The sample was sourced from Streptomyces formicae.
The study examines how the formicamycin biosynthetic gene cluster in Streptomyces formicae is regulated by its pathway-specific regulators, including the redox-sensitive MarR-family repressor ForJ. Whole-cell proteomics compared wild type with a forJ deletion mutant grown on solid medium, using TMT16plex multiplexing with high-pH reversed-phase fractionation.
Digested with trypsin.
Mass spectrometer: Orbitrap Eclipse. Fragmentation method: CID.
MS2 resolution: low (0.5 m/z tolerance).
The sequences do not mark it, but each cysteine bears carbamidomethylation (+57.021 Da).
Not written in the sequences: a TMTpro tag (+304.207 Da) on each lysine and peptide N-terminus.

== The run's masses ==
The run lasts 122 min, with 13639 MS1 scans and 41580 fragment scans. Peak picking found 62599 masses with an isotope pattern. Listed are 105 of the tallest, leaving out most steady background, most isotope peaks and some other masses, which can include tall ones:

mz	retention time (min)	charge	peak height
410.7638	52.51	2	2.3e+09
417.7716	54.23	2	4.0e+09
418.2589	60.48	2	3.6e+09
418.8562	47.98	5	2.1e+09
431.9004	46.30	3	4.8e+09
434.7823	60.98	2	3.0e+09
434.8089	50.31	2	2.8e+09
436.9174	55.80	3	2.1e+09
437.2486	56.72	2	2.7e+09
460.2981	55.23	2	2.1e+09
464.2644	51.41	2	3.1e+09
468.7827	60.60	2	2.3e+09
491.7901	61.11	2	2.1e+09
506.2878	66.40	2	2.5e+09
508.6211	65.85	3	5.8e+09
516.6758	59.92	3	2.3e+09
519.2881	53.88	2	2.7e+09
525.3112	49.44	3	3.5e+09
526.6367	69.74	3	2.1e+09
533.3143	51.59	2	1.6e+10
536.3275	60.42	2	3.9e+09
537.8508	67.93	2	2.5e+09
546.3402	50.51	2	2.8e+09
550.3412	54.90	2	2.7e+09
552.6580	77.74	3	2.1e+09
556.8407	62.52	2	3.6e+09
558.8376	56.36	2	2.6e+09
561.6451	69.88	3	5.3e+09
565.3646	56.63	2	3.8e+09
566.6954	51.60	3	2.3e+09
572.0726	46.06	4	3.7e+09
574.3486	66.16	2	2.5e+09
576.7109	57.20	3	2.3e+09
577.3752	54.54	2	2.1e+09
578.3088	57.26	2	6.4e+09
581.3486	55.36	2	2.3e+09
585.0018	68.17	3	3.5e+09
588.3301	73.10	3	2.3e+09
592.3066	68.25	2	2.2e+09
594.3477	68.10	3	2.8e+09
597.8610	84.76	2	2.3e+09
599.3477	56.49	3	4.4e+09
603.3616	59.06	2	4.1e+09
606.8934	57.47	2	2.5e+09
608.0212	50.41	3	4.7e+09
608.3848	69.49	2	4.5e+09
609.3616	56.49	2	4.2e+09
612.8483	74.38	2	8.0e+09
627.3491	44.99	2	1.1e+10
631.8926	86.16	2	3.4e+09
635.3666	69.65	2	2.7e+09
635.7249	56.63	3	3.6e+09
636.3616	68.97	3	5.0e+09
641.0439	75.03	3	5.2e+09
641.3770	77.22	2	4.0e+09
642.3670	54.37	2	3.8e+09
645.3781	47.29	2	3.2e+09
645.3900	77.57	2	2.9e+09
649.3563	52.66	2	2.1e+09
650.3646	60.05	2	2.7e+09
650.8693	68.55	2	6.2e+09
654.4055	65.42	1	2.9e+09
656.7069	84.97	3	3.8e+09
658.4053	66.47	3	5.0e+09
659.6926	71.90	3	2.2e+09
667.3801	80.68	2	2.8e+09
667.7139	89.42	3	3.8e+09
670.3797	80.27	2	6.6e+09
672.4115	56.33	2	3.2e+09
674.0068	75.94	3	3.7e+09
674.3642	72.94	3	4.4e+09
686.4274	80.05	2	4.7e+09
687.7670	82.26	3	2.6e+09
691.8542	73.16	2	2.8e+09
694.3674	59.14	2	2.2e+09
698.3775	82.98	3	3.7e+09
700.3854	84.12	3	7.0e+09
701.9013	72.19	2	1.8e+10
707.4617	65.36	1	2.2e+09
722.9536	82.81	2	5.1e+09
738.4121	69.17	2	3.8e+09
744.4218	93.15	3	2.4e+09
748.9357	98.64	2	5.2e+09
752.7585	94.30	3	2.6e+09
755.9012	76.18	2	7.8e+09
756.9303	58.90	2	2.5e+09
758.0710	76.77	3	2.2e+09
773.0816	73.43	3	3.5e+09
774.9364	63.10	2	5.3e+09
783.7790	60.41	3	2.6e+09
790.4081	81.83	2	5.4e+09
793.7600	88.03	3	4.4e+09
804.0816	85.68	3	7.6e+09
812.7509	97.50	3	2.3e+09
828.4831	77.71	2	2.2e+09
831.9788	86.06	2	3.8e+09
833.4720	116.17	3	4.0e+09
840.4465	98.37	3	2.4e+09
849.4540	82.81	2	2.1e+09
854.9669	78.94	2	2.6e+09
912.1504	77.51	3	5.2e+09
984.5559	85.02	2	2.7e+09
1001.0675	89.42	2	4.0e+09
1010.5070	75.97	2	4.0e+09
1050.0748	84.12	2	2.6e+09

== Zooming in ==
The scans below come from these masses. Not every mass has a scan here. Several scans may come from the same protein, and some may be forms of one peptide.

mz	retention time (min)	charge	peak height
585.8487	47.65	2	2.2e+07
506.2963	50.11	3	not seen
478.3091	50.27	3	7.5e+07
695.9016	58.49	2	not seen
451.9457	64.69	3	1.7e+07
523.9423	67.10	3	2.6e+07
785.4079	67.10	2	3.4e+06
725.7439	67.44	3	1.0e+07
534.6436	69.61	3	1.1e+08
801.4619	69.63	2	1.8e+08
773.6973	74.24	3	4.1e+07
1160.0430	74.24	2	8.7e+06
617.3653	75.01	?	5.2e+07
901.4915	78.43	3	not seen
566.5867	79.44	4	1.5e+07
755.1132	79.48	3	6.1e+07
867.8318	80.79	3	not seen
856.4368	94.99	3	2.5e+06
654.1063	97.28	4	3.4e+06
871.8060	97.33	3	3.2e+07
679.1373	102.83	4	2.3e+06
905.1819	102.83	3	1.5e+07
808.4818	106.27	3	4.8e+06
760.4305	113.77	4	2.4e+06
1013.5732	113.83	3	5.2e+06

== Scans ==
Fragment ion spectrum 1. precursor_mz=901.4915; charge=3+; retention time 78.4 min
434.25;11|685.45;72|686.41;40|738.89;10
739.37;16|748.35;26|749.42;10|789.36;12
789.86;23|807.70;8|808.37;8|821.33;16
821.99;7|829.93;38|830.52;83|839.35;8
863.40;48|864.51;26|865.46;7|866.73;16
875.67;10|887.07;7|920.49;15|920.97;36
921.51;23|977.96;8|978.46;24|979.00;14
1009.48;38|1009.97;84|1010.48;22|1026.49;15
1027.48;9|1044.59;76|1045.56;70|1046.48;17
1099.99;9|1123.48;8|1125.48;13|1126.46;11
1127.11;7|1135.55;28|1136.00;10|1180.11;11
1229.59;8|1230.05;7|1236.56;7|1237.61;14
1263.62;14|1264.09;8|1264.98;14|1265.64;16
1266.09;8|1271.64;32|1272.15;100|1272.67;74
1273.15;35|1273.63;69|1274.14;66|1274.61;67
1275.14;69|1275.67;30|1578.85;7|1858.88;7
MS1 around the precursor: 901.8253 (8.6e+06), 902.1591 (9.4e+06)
First choice: EAGADDYVTKPFDGAVLVAR
Conf.: near certain
Protein: Transcriptional regulatory protein CseB (KY5_4501c, A0A291QCT8)
What each peak is: 434.25 b1, 685.45 y7, 686.41 y7 isotope, 739.37 y11^2, 748.35 b5, 749.42 b5 isotope, 789.86 y12^2, 829.93 b10^2, 839.35 y13^2, 863.40 b6, 864.51 b6 isotope, 920.97 y14^2, 978.46 y15^2, 1009.97 b13^2, 1026.49 b7, 1027.48 b7 isotope, 1044.59 y10, 1099.99 y18^2, 1123.48 b16^2, 1125.48 b8, 1126.46 b8 isotope, 1135.55 y19^2, 1180.11 b17^2, 1229.59 b18^2, 1264.98 b19^2

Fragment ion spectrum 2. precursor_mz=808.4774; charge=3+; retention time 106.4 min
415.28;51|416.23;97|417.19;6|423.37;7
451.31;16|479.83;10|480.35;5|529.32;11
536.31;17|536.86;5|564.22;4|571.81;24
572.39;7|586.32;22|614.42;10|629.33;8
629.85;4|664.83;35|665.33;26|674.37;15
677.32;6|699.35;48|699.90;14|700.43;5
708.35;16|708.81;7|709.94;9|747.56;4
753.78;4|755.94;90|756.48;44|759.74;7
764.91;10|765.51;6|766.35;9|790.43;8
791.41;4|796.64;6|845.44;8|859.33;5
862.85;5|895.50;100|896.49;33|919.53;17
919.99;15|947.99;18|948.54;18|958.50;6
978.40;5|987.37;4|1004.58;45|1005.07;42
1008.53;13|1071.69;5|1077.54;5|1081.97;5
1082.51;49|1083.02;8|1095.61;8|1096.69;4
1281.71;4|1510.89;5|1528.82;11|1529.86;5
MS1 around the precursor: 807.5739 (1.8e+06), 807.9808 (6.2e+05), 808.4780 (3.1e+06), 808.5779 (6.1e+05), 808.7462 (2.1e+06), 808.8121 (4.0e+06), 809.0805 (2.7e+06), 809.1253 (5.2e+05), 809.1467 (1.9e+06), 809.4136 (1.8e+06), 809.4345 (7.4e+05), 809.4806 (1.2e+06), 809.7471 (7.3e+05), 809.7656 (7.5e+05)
First choice: AVVDGVLLADASLPVLGLPGSR
Conf.: near certain
Protein: 5-oxoprolinase subunit A (pxpA, A0A291Q3U2)
What each peak is: 416.23 y4, 417.19 y4 isotope, 479.83 b7^2, 529.32 y5, 536.31 b8^2, 571.81 b9^2, 586.32 y6, 629.33 b10^2, 664.83 b11^2, 677.32 y14^2, 699.35 y7, 699.90 b12-H2O^2 or b12-NH3^2, 708.35 b12^2, 755.94 b13-H2O^2, 764.91 b13^2, 790.43 y16^2, 845.44 b6, 895.50 y9, 896.49 y9 isotope, 919.53 b16^2, 948.54 b17^2, 958.50 b7, 1004.58 b18^2, 1008.53 y10, 1071.69 b8, 1095.61 y11, 1096.69 y11 isotope, 1281.71 y13, 1510.89 b13-H2O, 1528.82 b13, 1529.86 b13 isotope

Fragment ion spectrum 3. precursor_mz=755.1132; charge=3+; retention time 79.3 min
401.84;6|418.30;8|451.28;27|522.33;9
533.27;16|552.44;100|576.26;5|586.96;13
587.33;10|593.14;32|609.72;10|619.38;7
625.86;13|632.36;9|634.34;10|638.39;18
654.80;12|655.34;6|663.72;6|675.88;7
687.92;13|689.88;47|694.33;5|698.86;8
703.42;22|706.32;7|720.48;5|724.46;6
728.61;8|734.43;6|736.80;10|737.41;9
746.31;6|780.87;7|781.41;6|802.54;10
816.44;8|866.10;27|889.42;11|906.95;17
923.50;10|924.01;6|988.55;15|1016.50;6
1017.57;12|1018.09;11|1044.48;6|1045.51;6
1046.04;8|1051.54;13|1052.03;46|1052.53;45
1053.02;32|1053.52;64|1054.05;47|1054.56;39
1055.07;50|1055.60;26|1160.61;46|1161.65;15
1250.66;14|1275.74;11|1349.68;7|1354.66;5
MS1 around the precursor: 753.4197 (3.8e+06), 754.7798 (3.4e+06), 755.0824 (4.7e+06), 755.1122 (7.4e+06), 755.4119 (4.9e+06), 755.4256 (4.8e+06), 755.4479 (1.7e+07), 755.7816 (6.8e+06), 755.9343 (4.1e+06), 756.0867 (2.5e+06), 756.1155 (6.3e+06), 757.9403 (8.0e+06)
First choice: LDVAWVGDGYKK
Conf.: near certain
Protein: Maltodextrin glucosidase (KY5_1495c, A0A291Q4T6)
What each peak is: 418.30 b1, 451.28 y1, 533.27 b2, 552.44 y4^2, 609.72 b9^2 or y5^2, 632.36 b3, 638.39 y6^2, 687.92 y7^2, 703.42 b4, 780.87 y8^2, 816.44 y9^2, 866.10 y10^2, 889.42 b5, 906.95 b11^2, 923.50 y11^2, 988.55 b6, 1045.51 b7, 1160.61 b8, 1161.65 b8 isotope, 1275.74 y6

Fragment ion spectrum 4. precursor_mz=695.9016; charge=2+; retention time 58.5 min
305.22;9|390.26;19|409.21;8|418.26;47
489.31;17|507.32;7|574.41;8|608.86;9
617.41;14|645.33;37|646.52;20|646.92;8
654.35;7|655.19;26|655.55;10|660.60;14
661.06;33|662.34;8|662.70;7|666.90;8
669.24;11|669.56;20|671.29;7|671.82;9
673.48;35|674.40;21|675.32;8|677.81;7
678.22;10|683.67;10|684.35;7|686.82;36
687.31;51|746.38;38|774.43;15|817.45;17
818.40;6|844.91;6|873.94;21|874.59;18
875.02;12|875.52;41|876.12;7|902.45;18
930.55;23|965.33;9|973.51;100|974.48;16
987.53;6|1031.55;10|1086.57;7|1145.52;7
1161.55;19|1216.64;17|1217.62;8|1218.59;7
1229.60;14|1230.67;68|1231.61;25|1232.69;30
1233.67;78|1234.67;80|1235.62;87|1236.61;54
First choice: IAQEALTNAR
Conf.: near certain
Protein: histidine kinase (KY5_6620, A0A291QJA7)
What each peak is: 390.26 a1, 418.26 b1, 489.31 b2, 574.41 y5, 617.41 b3, 645.33 y6, 646.52 y6 isotope, 687.31 p-H2O^2, 746.38 b4, 774.43 y7, 817.45 b5, 818.40 b5 isotope, 902.45 y8, 930.55 b6, 973.51 y9, 974.48 y9 isotope, 1031.55 b7, 1145.52 b8, 1216.64 b9, 1217.62 b9 isotope

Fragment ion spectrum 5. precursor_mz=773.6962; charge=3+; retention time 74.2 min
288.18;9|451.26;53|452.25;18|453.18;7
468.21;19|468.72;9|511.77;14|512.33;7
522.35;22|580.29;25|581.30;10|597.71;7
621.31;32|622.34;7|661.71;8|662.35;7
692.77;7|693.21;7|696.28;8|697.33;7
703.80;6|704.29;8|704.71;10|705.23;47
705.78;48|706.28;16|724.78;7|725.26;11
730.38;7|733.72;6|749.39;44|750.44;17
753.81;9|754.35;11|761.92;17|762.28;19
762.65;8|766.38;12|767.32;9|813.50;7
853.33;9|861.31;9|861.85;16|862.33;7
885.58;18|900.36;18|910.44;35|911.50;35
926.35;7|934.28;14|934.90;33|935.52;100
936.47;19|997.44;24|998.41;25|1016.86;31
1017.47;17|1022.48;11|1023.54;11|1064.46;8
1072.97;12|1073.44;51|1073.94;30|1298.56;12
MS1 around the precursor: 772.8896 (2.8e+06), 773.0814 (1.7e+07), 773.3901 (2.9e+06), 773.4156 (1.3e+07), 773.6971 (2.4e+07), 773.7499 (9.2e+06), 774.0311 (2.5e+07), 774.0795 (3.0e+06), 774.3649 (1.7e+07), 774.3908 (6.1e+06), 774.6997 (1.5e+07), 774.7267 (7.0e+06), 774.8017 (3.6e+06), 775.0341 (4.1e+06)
First choice: CGVQWSGDQSGSWEYIR
Conf.: near certain
Protein: Maltodextrin glucosidase (KY5_1495c, A0A291Q4T6)
What each peak is: 288.18 y2, 451.26 y3, 452.25 y3 isotope, 511.77 b6^2, 522.35 b2, 580.29 y4, 581.30 y4 isotope, 597.71 b8^2, 621.31 b3, 622.34 b3 isotope, 661.71 b9^2, 693.21 y12^2, 696.28 b10-H2O^2, 705.78 b10^2, 724.78 b11-H2O^2, 733.72 b11^2, 749.39 b4, 750.44 b4 isotope, 766.38 y5, 853.33 y6, 910.44 y7, 934.90 b14^2, 935.52 b5, 936.47 b5 isotope, 997.44 y8, 1016.86 b15^2, 1022.48 b6, 1073.44 b16^2

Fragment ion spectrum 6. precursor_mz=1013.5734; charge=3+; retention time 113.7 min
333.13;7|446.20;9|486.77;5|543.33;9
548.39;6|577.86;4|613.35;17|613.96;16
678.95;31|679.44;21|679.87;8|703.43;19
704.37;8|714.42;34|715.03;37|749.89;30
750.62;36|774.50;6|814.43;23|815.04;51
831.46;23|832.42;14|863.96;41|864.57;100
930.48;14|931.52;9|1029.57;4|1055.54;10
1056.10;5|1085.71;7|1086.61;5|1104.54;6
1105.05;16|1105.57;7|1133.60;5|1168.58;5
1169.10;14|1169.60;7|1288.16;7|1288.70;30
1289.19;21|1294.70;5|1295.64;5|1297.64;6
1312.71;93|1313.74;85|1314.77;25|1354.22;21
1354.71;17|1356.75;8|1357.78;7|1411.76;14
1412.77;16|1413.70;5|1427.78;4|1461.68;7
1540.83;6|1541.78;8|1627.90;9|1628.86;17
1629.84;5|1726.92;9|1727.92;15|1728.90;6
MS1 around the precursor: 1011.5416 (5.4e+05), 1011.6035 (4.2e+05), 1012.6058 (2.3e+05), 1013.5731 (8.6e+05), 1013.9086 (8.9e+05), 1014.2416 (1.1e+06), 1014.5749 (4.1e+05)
First choice: TPVALDAISAIAAEVPDAVVGAGTVISAR
Conf.: very likely
Protein: 2-dehydro-3-deoxy-phosphogluconate aldolase (KY5_2357, A0A291Q7A1)
What each peak is: 333.13 y3, 446.20 y4, 543.33 b8^2, 678.95 b11^2, 703.43 y7, 704.37 y7 isotope, 714.42 b12^2, 749.89 b13^2, 774.50 y8, 814.43 b14^2 or y9-NH3, 831.46 y9, 832.42 y9 isotope, 863.96 b15^2, 930.48 y10, 931.52 y10 isotope, 1029.57 y11, 1055.54 b19^2, 1085.71 b8, 1086.61 b8 isotope, 1105.05 b20^2, 1169.10 b22^2, 1288.16 b25-H2O^2, 1294.70 y14-H2O, 1295.64 y14-NH3, 1312.71 y14, 1313.74 y14 isotope, 1354.22 b26^2, 1356.75 b11, 1357.78 b11 isotope, 1411.76 y15, 1412.77 y15 isotope, 1427.78 b12, 1540.83 y16, 1627.90 b14, 1726.92 b15

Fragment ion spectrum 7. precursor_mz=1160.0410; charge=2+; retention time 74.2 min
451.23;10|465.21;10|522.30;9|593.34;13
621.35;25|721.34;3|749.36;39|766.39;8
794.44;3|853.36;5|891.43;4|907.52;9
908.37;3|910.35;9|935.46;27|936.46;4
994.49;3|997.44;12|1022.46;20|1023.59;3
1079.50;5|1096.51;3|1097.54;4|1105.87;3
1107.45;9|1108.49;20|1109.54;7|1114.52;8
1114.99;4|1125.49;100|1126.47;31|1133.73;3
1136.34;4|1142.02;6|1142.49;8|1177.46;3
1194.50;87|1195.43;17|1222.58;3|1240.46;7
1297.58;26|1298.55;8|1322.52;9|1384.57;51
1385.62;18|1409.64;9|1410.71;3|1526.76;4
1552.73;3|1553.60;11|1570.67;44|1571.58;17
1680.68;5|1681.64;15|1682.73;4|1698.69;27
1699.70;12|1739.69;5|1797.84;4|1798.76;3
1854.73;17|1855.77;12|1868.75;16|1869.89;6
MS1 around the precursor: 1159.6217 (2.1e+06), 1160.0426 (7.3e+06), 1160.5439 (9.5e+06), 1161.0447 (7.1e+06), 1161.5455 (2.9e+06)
Same neutral mass as scan 5, in a different charge state and at about the same time. The peaks in common include scan 5's b4, b5, b6, y3, y5, y6, y7 and y8.
First choice: CGVQWSGDQSGSWEYIR
Conf.: near certain
Protein: Maltodextrin glucosidase (KY5_1495c, A0A291Q4T6)
What each peak is: 451.23 y3, 465.21 b1, 522.30 b2, 593.34 a3, 621.35 b3, 721.34 a4, 749.36 b4, 766.39 y5, 853.36 y6, 907.52 a5, 910.35 y7, 935.46 b5, 936.46 b5 isotope, 994.49 a6, 997.44 y8, 1022.46 b6, 1023.59 b6 isotope, 1079.50 b7, 1107.45 y9-H2O, 1108.49 y9-NH3, 1109.54 y9-NH3 isotope, 1125.49 y9, 1126.47 y9 isotope, 1177.46 b8-NH3, 1194.50 b8, 1195.43 b8 isotope, 1222.58 y10-H2O, 1240.46 y10, 1297.58 y11, 1298.55 y11 isotope, 1322.52 b9, 1384.57 y12, 1385.62 y12 isotope, 1409.64 b10, 1410.71 b10 isotope, 1552.73 y13-H2O, 1553.60 b12 or y13-NH3, 1570.67 y13, 1571.58 y13 isotope, 1680.68 y14-H2O, 1681.64 y14-NH3, 1682.73 y14-NH3 isotope, 1698.69 y14, 1699.70 y14 isotope, 1739.69 b13, 1797.84 y15, 1798.76 y15 isotope, 1854.73 y16, 1855.77 y16 isotope, 1868.75 b14, 1869.89 b14 isotope

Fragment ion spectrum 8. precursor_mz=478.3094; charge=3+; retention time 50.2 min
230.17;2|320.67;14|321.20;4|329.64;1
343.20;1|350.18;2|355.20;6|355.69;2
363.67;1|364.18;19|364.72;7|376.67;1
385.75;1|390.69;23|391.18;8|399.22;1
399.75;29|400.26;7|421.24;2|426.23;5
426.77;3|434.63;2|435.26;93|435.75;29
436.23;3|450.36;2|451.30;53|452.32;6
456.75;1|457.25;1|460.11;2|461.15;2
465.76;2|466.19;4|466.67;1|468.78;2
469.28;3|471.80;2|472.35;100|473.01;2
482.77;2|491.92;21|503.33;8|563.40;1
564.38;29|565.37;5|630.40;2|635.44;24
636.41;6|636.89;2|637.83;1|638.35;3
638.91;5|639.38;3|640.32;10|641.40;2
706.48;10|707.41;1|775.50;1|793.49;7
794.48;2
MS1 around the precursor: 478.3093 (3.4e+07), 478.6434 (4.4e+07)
First choice: VVHSAAIK
Conf.: near certain
Protein: Putative membrane protein (KY5_1313, A0A291Q3M7)
What each peak is: 320.67 b3^2, 355.20 b4-H2O^2, 364.18 b4^2, 390.69 b5-H2O^2, 399.75 b5^2, 426.23 b6-H2O^2, 435.26 b6^2, 451.30 y1, 452.32 y1 isotope, 472.35 p-H2O^3, 491.92 b7^2, 503.33 b2, 564.38 y2, 565.37 y2 isotope, 635.44 y3, 636.41 y3 isotope, 640.32 b3, 641.40 b3 isotope, 706.48 y4, 707.41 y4 isotope, 793.49 y5, 794.48 y5 isotope

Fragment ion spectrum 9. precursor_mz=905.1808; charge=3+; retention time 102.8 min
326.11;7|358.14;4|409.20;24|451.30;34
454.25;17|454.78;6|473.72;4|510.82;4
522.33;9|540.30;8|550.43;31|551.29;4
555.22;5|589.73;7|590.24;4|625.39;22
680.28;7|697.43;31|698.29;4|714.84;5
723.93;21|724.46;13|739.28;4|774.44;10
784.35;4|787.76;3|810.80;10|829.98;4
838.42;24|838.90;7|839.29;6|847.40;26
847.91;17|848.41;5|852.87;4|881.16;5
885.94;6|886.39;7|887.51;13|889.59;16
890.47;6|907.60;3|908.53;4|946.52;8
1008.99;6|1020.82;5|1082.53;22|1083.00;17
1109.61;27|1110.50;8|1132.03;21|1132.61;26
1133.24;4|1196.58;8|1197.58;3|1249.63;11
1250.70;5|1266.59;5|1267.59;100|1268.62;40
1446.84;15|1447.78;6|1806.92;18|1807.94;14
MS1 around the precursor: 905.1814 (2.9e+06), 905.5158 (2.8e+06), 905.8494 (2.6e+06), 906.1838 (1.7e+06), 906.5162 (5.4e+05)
First choice: GPTTIDGYSAPLDTLPLFVK
Conf.: near certain
Protein: Maltodextrin glucosidase (KY5_1495c, A0A291Q4T6)
What each peak is: 451.30 y1, 454.25 y5^2, 510.82 y6^2, 550.43 y2, 551.29 y2 isotope, 625.39 b10-H2O^2, 697.43 y3, 698.29 y3 isotope, 723.93 y10^2, 739.28 b12^2, 774.44 b5, 838.42 b14-H2O^2, 847.40 b14^2, 889.59 y5-H2O or b6, 907.60 y5, 946.52 b7, 1008.99 b17^2, 1082.53 b18^2, 1109.61 b8, 1110.50 b8 isotope, 1132.61 b19^2, 1196.58 b9, 1197.58 b9 isotope, 1249.63 b10-H2O, 1250.70 b10-H2O isotope, 1267.59 b10, 1268.62 b10 isotope, 1446.84 y10, 1447.78 y10 isotope, 1806.92 b15, 1807.94 b15 isotope

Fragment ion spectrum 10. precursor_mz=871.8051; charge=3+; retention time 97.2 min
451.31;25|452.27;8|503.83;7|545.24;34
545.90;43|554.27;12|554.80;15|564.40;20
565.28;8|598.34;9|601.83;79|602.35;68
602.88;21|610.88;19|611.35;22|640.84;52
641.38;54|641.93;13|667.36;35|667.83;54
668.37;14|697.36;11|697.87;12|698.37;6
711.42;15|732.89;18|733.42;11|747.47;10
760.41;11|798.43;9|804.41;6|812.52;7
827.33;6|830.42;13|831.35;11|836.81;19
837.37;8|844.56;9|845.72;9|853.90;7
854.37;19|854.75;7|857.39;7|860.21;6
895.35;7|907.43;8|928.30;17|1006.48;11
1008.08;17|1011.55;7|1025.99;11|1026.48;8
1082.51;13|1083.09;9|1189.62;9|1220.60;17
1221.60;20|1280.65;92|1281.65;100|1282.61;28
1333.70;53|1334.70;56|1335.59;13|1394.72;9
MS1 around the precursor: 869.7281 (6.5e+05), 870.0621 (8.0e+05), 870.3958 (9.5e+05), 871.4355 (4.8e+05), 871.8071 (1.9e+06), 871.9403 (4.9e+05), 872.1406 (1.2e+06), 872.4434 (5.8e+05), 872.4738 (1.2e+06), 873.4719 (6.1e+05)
First choice: GPDGEFVTLLPDGGGDAFLK
Conf.: very likely
Protein: Glyoxalase PtlL in pentalenolactone biosynthesis (KY5_7427, A0A291QLX5)
What each peak is: 451.31 y1, 452.27 y1 isotope, 503.83 b7^2, 564.40 y2, 565.28 y2 isotope, 640.84 y10^2, 667.83 b10^2, 697.87 y11^2, 711.42 y3, 760.41 b5, 804.41 y13^2, 830.42 b14^2, 854.37 y14^2, 907.43 b6, 1006.48 b7, 1011.55 y7, 1025.99 b18^2, 1082.51 b19^2, 1220.60 b9, 1280.65 y10, 1333.70 b10

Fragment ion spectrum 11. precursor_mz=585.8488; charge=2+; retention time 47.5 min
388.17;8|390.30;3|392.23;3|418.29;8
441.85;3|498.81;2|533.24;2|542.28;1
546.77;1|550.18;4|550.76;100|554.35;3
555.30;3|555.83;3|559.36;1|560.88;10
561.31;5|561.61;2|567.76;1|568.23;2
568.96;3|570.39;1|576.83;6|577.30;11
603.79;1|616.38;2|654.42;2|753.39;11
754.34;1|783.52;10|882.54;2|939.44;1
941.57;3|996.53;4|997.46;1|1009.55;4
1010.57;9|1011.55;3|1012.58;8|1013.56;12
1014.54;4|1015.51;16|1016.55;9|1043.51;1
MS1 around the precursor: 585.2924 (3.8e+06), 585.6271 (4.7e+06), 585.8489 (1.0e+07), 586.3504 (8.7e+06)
First choice: IHVEVNR
Conf.: near certain
Protein: Transcriptional regulator, MarR family (KY5_5522c, A0A291QFG2)
What each peak is: 388.17 y3, 390.30 a1, 392.23 b4^2, 418.29 b1, 498.81 b6^2, 555.30 b2, 576.83 p-H2O^2, 654.42 b3, 753.39 y6, 754.34 y6 isotope, 783.52 b4, 882.54 b5, 996.53 b6, 997.46 b6 isotope

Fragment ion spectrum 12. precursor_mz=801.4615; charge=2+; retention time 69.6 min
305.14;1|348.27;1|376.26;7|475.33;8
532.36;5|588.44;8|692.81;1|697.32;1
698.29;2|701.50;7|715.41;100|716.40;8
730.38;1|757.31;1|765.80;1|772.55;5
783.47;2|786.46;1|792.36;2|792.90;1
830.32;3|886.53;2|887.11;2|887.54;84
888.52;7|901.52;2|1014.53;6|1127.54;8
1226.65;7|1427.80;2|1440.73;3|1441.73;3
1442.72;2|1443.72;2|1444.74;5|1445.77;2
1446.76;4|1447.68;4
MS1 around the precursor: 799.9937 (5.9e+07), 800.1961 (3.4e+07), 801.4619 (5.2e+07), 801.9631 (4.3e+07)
First choice: AVILADPSINER
Conf.: near certain
Protein: Transcriptional regulator, XRE family (KY5_3755c, A0A291QBD1)
What each peak is: 348.27 a1, 376.26 b1, 475.33 b2, 588.44 b3, 697.32 y6-H2O, 701.50 b4, 715.41 y6, 716.40 y6 isotope, 772.55 b5, 830.32 y7, 887.54 b6, 888.52 b6 isotope, 901.52 y8, 1014.53 y9, 1127.54 y10, 1226.65 y11, 1427.80 b11

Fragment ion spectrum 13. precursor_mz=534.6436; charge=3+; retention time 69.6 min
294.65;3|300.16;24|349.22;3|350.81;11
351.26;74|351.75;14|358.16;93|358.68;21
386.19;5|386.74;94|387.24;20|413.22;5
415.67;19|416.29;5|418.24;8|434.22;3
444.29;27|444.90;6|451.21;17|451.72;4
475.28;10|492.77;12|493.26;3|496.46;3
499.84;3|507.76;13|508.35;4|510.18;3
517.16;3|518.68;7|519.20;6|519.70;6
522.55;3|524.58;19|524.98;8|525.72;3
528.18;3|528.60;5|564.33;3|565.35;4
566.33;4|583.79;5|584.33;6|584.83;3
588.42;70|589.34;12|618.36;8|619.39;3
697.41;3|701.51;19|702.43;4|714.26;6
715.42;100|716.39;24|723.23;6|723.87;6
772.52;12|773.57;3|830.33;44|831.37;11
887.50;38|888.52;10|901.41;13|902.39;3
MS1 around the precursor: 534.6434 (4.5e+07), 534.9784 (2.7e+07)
Same neutral mass as scan 12, at another charge and at about the same time. Shared peaks include scan 12's b2, b3, b4, b5, b6, y6, y7 and y8.
First choice: AVILADPSINER
Conf.: near certain
Protein: Transcriptional regulator, XRE family (KY5_3755c, A0A291QBD1)
What each peak is: 351.26 b4^2, 358.16 y6^2, 386.74 b5^2, 415.67 y7^2, 418.24 y3, 444.29 b6^2, 451.21 y8^2, 475.28 b2, 492.77 b7^2, 507.76 y9^2, 564.33 y10^2, 588.42 b3, 589.34 b3 isotope, 618.36 y5, 619.39 y5 isotope, 701.51 b4, 702.43 b4 isotope, 715.42 y6, 716.39 y6 isotope, 772.52 b5, 773.57 b5 isotope, 830.33 y7, 831.37 y7 isotope, 887.50 b6, 888.52 b6 isotope, 901.41 y8, 902.39 y8 isotope

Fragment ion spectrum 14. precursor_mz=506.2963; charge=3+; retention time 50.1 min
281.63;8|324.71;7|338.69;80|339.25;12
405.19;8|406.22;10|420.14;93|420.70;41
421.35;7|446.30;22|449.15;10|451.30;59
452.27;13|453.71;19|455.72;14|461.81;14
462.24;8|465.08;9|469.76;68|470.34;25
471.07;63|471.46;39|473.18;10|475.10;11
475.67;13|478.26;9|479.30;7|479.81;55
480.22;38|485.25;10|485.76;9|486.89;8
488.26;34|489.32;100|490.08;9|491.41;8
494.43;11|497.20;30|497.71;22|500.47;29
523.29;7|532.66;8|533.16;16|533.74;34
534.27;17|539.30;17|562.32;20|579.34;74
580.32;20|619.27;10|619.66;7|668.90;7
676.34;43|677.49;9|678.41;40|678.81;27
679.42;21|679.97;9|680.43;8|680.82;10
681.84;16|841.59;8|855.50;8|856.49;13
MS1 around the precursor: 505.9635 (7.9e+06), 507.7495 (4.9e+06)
First choice: YAHYVQK
Conf.: near certain
Protein: DUF3039 domain-containing protein (KY5_3102c, A0A291Q8J4)
What each peak is: 338.69 b3^2, 420.14 b4^2, 451.30 y1, 452.27 y1 isotope, 469.76 b5^2, 500.47 p-H2O^3, 533.74 b6^2, 539.30 b2, 562.32 y2-NH3, 579.34 y2, 580.32 y2 isotope, 676.34 b3, 677.49 b3 isotope, 678.41 y3, 841.59 y4

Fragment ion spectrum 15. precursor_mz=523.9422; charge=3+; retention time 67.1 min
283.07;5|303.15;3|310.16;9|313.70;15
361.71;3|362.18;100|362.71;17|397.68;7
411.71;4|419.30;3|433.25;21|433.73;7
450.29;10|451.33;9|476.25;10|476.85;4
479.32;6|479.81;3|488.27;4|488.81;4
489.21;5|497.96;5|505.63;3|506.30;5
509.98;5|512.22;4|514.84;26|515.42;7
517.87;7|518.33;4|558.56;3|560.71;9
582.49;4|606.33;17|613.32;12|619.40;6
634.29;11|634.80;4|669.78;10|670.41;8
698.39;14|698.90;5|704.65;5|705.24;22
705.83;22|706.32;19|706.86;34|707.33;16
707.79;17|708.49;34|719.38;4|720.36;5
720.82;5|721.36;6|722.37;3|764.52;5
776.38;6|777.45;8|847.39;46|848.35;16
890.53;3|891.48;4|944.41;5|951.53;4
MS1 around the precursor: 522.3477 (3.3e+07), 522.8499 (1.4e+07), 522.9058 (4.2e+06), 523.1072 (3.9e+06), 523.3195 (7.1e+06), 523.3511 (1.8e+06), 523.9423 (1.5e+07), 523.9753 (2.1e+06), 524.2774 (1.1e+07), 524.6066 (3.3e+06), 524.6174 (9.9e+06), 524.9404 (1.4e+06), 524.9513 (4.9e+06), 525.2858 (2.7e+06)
First choice: RFDAYYFAGR
Conf.: near certain
Protein: Maltodextrin glucosidase (KY5_1495c, A0A291Q4T6)
What each peak is: 303.15 y3, 362.18 b3^2, 433.25 a1 or y4-NH3, 450.29 y4, 479.32 b5^2, 560.71 b6^2, 613.32 y5, 634.29 b7^2, 669.78 b8^2, 698.39 b9^2, 777.45 b4-NH3, 847.39 y7, 848.35 y7 isotope

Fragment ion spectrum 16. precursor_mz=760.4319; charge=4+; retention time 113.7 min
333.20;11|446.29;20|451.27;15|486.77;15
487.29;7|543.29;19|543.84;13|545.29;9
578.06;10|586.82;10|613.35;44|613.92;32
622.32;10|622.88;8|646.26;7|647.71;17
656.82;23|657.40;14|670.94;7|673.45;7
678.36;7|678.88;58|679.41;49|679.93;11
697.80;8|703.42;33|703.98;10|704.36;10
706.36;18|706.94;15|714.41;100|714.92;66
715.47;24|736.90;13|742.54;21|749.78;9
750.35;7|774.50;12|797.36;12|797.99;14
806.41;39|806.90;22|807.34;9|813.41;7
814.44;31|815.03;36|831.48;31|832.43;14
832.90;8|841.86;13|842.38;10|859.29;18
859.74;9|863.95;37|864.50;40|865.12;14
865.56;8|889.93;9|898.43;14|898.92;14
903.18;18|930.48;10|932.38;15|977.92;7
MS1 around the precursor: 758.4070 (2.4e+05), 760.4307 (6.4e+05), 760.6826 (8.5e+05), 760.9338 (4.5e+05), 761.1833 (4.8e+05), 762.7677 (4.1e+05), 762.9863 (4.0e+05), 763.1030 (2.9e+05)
The same neutral mass as scan 6, in a different charge state and at about the same time. Shared peaks include that scan's y3, y4, y7, y8, y9 and y10.
First choice: TPVALDAISAIAAEVPDAVVGAGTVISAR
Conf.: near certain
Protein: 2-dehydro-3-deoxy-phosphogluconate aldolase (KY5_2357, A0A291Q7A1)
What each peak is: 333.20 y3, 446.29 y4, 545.29 y5, 646.26 y6, 656.82 y14^2, 673.45 b4, 703.42 y7, 706.36 y15^2, 774.50 y8, 806.41 y17^2, 813.41 y9-H2O, 814.44 b14^2, 831.48 y9, 832.43 y9 isotope, 841.86 y18^2, 864.50 b15^2, 898.43 y19^2, 930.48 y10, 977.92 y21^2

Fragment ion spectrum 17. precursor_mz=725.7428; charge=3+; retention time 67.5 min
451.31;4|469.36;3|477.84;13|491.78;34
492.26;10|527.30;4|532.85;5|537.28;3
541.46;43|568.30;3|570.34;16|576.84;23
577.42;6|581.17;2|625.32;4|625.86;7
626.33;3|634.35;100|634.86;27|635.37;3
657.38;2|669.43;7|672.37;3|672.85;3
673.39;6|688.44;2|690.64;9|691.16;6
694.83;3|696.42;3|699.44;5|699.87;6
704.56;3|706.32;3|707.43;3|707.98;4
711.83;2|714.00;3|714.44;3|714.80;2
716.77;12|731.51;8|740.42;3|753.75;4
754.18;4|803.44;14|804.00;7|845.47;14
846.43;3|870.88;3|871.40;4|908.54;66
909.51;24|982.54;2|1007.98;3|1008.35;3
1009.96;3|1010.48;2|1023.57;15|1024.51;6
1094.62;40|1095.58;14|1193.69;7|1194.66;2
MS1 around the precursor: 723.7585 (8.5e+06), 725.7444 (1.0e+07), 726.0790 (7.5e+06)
First choice: VVLDNHVADPAAVPAAVGR
Conf.: near certain
Protein: histidine kinase (KY5_6620, A0A291QJA7)
What each peak is: 491.78 b6^2, 541.46 b7^2, 570.34 y6, 576.84 b8^2, 634.35 b9^2, 669.43 y7, 731.51 b4, 740.42 y8, 803.44 b13^2, 845.47 b5, 846.43 b5 isotope, 908.54 y10, 909.51 y10 isotope, 982.54 b6, 1023.57 y11, 1024.51 y11 isotope, 1094.62 y12, 1095.58 y12 isotope, 1193.69 y13, 1194.66 y13 isotope

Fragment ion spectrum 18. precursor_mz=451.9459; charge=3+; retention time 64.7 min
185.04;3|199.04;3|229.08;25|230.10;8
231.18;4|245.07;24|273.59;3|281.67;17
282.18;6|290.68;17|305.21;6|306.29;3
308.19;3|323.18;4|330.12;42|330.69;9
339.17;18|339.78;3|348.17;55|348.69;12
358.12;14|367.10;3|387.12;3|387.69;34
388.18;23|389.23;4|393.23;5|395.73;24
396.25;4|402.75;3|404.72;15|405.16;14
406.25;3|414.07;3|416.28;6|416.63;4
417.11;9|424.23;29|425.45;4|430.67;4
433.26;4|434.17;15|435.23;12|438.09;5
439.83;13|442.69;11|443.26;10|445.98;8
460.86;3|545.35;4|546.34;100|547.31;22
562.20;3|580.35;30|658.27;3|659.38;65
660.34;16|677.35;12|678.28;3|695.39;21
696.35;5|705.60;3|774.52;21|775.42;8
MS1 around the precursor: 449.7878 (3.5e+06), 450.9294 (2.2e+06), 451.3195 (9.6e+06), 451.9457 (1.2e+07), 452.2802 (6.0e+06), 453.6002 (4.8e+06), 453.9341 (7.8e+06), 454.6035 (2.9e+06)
First choice: AGILDEK
Conf.: likely
Close rivals: AGLLDEK (long shot)
The sequence fits with Ile and with Leu.
Protein: Transcriptional regulator, XRE family (KY5_3755c, A0A291QBD1)
What each peak is, assuming the first: 290.68 y2^2, 330.12 b4^2, 348.17 a1 or y3^2, 387.69 b5^2, 395.73 y4-H2O^2, 404.72 y4^2, 443.26 b6-H2O^2, 445.98 p-H2O^3, 546.34 b3, 547.31 b3 isotope, 580.35 y2, 659.38 b4, 660.34 b4 isotope, 677.35 y3-H2O, 678.28 y3-H2O isotope, 695.39 y3, 696.35 y3 isotope, 774.52 b5, 775.42 b5 isotope

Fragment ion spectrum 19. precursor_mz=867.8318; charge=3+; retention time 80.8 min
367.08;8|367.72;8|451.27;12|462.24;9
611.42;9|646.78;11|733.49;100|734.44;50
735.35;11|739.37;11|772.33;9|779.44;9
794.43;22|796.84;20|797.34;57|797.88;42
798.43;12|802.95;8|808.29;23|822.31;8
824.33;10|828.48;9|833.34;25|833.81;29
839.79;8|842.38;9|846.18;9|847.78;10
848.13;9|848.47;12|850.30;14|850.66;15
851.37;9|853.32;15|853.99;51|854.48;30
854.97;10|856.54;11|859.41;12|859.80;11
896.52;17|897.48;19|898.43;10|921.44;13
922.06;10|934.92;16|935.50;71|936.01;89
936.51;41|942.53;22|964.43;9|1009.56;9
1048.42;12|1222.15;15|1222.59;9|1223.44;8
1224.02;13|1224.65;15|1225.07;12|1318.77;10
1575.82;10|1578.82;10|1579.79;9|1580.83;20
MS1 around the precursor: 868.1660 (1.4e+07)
First choice: KADSPLAWDIYPQGK
Conf.: near certain
Protein: Maltodextrin glucosidase (KY5_1495c, A0A291Q4T6)
What each peak is: 367.72 y4^2, 451.27 y1, 462.24 b3^2, 646.78 b7^2 or y8-H2O^2, 733.49 y4, 734.44 y4 isotope, 797.34 b9^2, 853.99 b10^2, 896.52 y5, 897.48 y13^2, 935.50 b11^2, 1009.56 y6

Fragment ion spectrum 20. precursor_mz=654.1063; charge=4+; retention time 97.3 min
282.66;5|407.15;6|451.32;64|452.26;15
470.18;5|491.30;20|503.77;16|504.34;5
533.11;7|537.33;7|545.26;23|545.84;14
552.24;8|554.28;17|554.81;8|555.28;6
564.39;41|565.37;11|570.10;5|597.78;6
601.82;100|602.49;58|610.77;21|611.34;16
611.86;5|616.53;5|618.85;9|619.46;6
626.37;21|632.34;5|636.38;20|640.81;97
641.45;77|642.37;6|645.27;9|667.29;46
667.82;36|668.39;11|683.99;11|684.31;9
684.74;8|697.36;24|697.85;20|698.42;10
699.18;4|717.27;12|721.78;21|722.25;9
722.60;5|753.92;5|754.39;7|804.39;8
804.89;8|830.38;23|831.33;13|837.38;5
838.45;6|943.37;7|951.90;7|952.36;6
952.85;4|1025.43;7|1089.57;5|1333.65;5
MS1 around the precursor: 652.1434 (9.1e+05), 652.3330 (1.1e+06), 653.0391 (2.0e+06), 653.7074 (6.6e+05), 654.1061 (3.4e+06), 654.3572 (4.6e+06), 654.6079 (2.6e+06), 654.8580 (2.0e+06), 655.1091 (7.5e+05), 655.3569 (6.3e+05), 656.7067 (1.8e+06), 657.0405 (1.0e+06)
Same neutral mass as scan 10, at another charge and at about the same time. The peaks in common include that scan's b7^2, b10, b14^2, y1, y2, y10^2 and y13^2.
First choice: GPDGEFVTLLPDGGGDAFLK
Conf.: very likely
Protein: Glyoxalase PtlL in pentalenolactone biosynthesis (KY5_7427, A0A291QLX5)
What each peak is: 282.66 y2^2, 451.32 y1, 452.26 y1 isotope, 503.77 b7^2, 564.39 y2, 565.37 y2 isotope, 640.81 y10^2, 667.29 b10^2, 697.36 y11^2, 753.92 y12^2, 804.89 y13^2, 830.38 b14^2, 951.90 b17^2, 1025.43 b18^2, 1089.57 b8-H2O, 1333.65 b10

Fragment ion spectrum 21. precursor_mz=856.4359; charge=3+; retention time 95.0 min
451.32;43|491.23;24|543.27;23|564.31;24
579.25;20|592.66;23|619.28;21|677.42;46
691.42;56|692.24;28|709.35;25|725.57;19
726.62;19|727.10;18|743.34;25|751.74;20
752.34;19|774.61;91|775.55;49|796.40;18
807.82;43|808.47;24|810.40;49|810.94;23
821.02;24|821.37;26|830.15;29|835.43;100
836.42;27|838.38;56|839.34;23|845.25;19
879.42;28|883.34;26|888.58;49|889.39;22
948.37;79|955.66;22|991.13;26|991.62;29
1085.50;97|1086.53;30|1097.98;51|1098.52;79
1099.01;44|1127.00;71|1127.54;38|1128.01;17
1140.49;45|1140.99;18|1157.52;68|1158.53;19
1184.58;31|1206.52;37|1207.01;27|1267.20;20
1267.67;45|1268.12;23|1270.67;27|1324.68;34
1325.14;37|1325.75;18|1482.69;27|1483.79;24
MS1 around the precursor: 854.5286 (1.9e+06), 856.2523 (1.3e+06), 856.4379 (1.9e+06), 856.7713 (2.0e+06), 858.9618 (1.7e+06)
First choice: LTMNDYDILVHLSESDELR
Conf.: near certain
Protein: Transcriptional regulator, MarR family (KY5_5522c, A0A291QFG2)
What each peak is: 491.23 a2, 543.27 y9^2, 592.66 y10^2, 619.28 y5, 810.40 b11^2, 835.43 y7, 836.42 y7 isotope, 845.25 y14^2, 879.42 b5, 948.37 y8, 1085.50 y9, 1086.53 y9 isotope, 1140.49 b17^2, 1157.52 b7, 1158.53 b7 isotope, 1184.58 y10, 1270.67 b8, 1482.69 b10, 1483.79 b10 isotope

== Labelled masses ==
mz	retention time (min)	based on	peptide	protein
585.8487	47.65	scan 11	IHVEVNR	Transcriptional regulator, MarR family (A0A291QFG2)
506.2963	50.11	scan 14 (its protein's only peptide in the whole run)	YAHYVQK	DUF3039 domain-containing protein (A0A291Q8J4) (rests on one peptide)
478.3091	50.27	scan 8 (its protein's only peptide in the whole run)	VVHSAAIK	Putative membrane protein (A0A291Q3M7) (rests on one peptide)
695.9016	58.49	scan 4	IAQEALTNAR	histidine kinase (A0A291QJA7)
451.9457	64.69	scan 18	AGILDEK (I or L uncertain)	Transcriptional regulator, XRE family (A0A291QBD1)
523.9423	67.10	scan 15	RFDAYYFAGR	Maltodextrin glucosidase (A0A291Q4T6)
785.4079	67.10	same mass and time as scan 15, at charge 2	RFDAYYFAGR	Maltodextrin glucosidase (A0A291Q4T6)
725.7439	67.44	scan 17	VVLDNHVADPAAVPAAVGR	histidine kinase (A0A291QJA7)
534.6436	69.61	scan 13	AVILADPSINER	Transcriptional regulator, XRE family (A0A291QBD1)
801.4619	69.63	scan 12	AVILADPSINER	Transcriptional regulator, XRE family (A0A291QBD1)
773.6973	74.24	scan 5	CGVQWSGDQSGSWEYIR	Maltodextrin glucosidase (A0A291Q4T6)
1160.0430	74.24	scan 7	CGVQWSGDQSGSWEYIR	Maltodextrin glucosidase (A0A291Q4T6)
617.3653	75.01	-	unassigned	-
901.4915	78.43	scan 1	EAGADDYVTKPFDGAVLVAR	Transcriptional regulatory protein CseB (A0A291QCT8)
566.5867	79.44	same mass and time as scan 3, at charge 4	LDVAWVGDGYKK	Maltodextrin glucosidase (A0A291Q4T6)
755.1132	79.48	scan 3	LDVAWVGDGYKK	Maltodextrin glucosidase (A0A291Q4T6)
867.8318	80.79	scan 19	KADSPLAWDIYPQGK	Maltodextrin glucosidase (A0A291Q4T6)
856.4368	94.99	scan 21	LTMNDYDILVHLSESDELR	Transcriptional regulator, MarR family (A0A291QFG2)
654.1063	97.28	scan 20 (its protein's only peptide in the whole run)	GPDGEFVTLLPDGGGDAFLK	Glyoxalase PtlL in pentalenolactone biosynthesis (A0A291QLX5) (rests on one peptide)
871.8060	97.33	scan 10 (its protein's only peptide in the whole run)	GPDGEFVTLLPDGGGDAFLK	Glyoxalase PtlL in pentalenolactone biosynthesis (A0A291QLX5) (rests on one peptide)
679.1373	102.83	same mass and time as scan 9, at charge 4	GPTTIDGYSAPLDTLPLFVK	Maltodextrin glucosidase (A0A291Q4T6)
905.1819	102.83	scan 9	GPTTIDGYSAPLDTLPLFVK	Maltodextrin glucosidase (A0A291Q4T6)
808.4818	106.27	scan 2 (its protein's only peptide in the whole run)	AVVDGVLLADASLPVLGLPGSR	pxpA (rests on one peptide)
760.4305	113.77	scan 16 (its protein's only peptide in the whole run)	TPVALDAISAIAAEVPDAVVGAGTVISAR	2-dehydro-3-deoxy-phosphogluconate aldolase (A0A291Q7A1) (rests on one peptide)
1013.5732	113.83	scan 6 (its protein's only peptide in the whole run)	TPVALDAISAIAAEVPDAVVGAGTVISAR	2-dehydro-3-deoxy-phosphogluconate aldolase (A0A291Q7A1) (rests on one peptide)

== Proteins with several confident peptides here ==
- Scans 3, 5, 7, 9, 15 and 19: 5 peptides of Maltodextrin glucosidase (KY5_1495c, A0A291Q4T6). These scans cover residues 234-243, 360-371, 405-421, 580-599 and 618-632 of its 1019 residues.
- Scans 4 and 17: 2 peptides of histidine kinase (KY5_6620, A0A291QJA7). These scans cover residues 305-323 and 328-337 of its 414 residues.
- Scans 11 and 21: 2 peptides of Transcriptional regulator, MarR family (KY5_5522c, A0A291QFG2). These scans cover residues 20-26 and 41-59 of its 158 residues.
- Scans 12, 13 and 18: 2 peptides of Transcriptional regulator, XRE family (KY5_3755c, A0A291QBD1). These scans cover residues 71-77 and 86-97 of its 155 residues.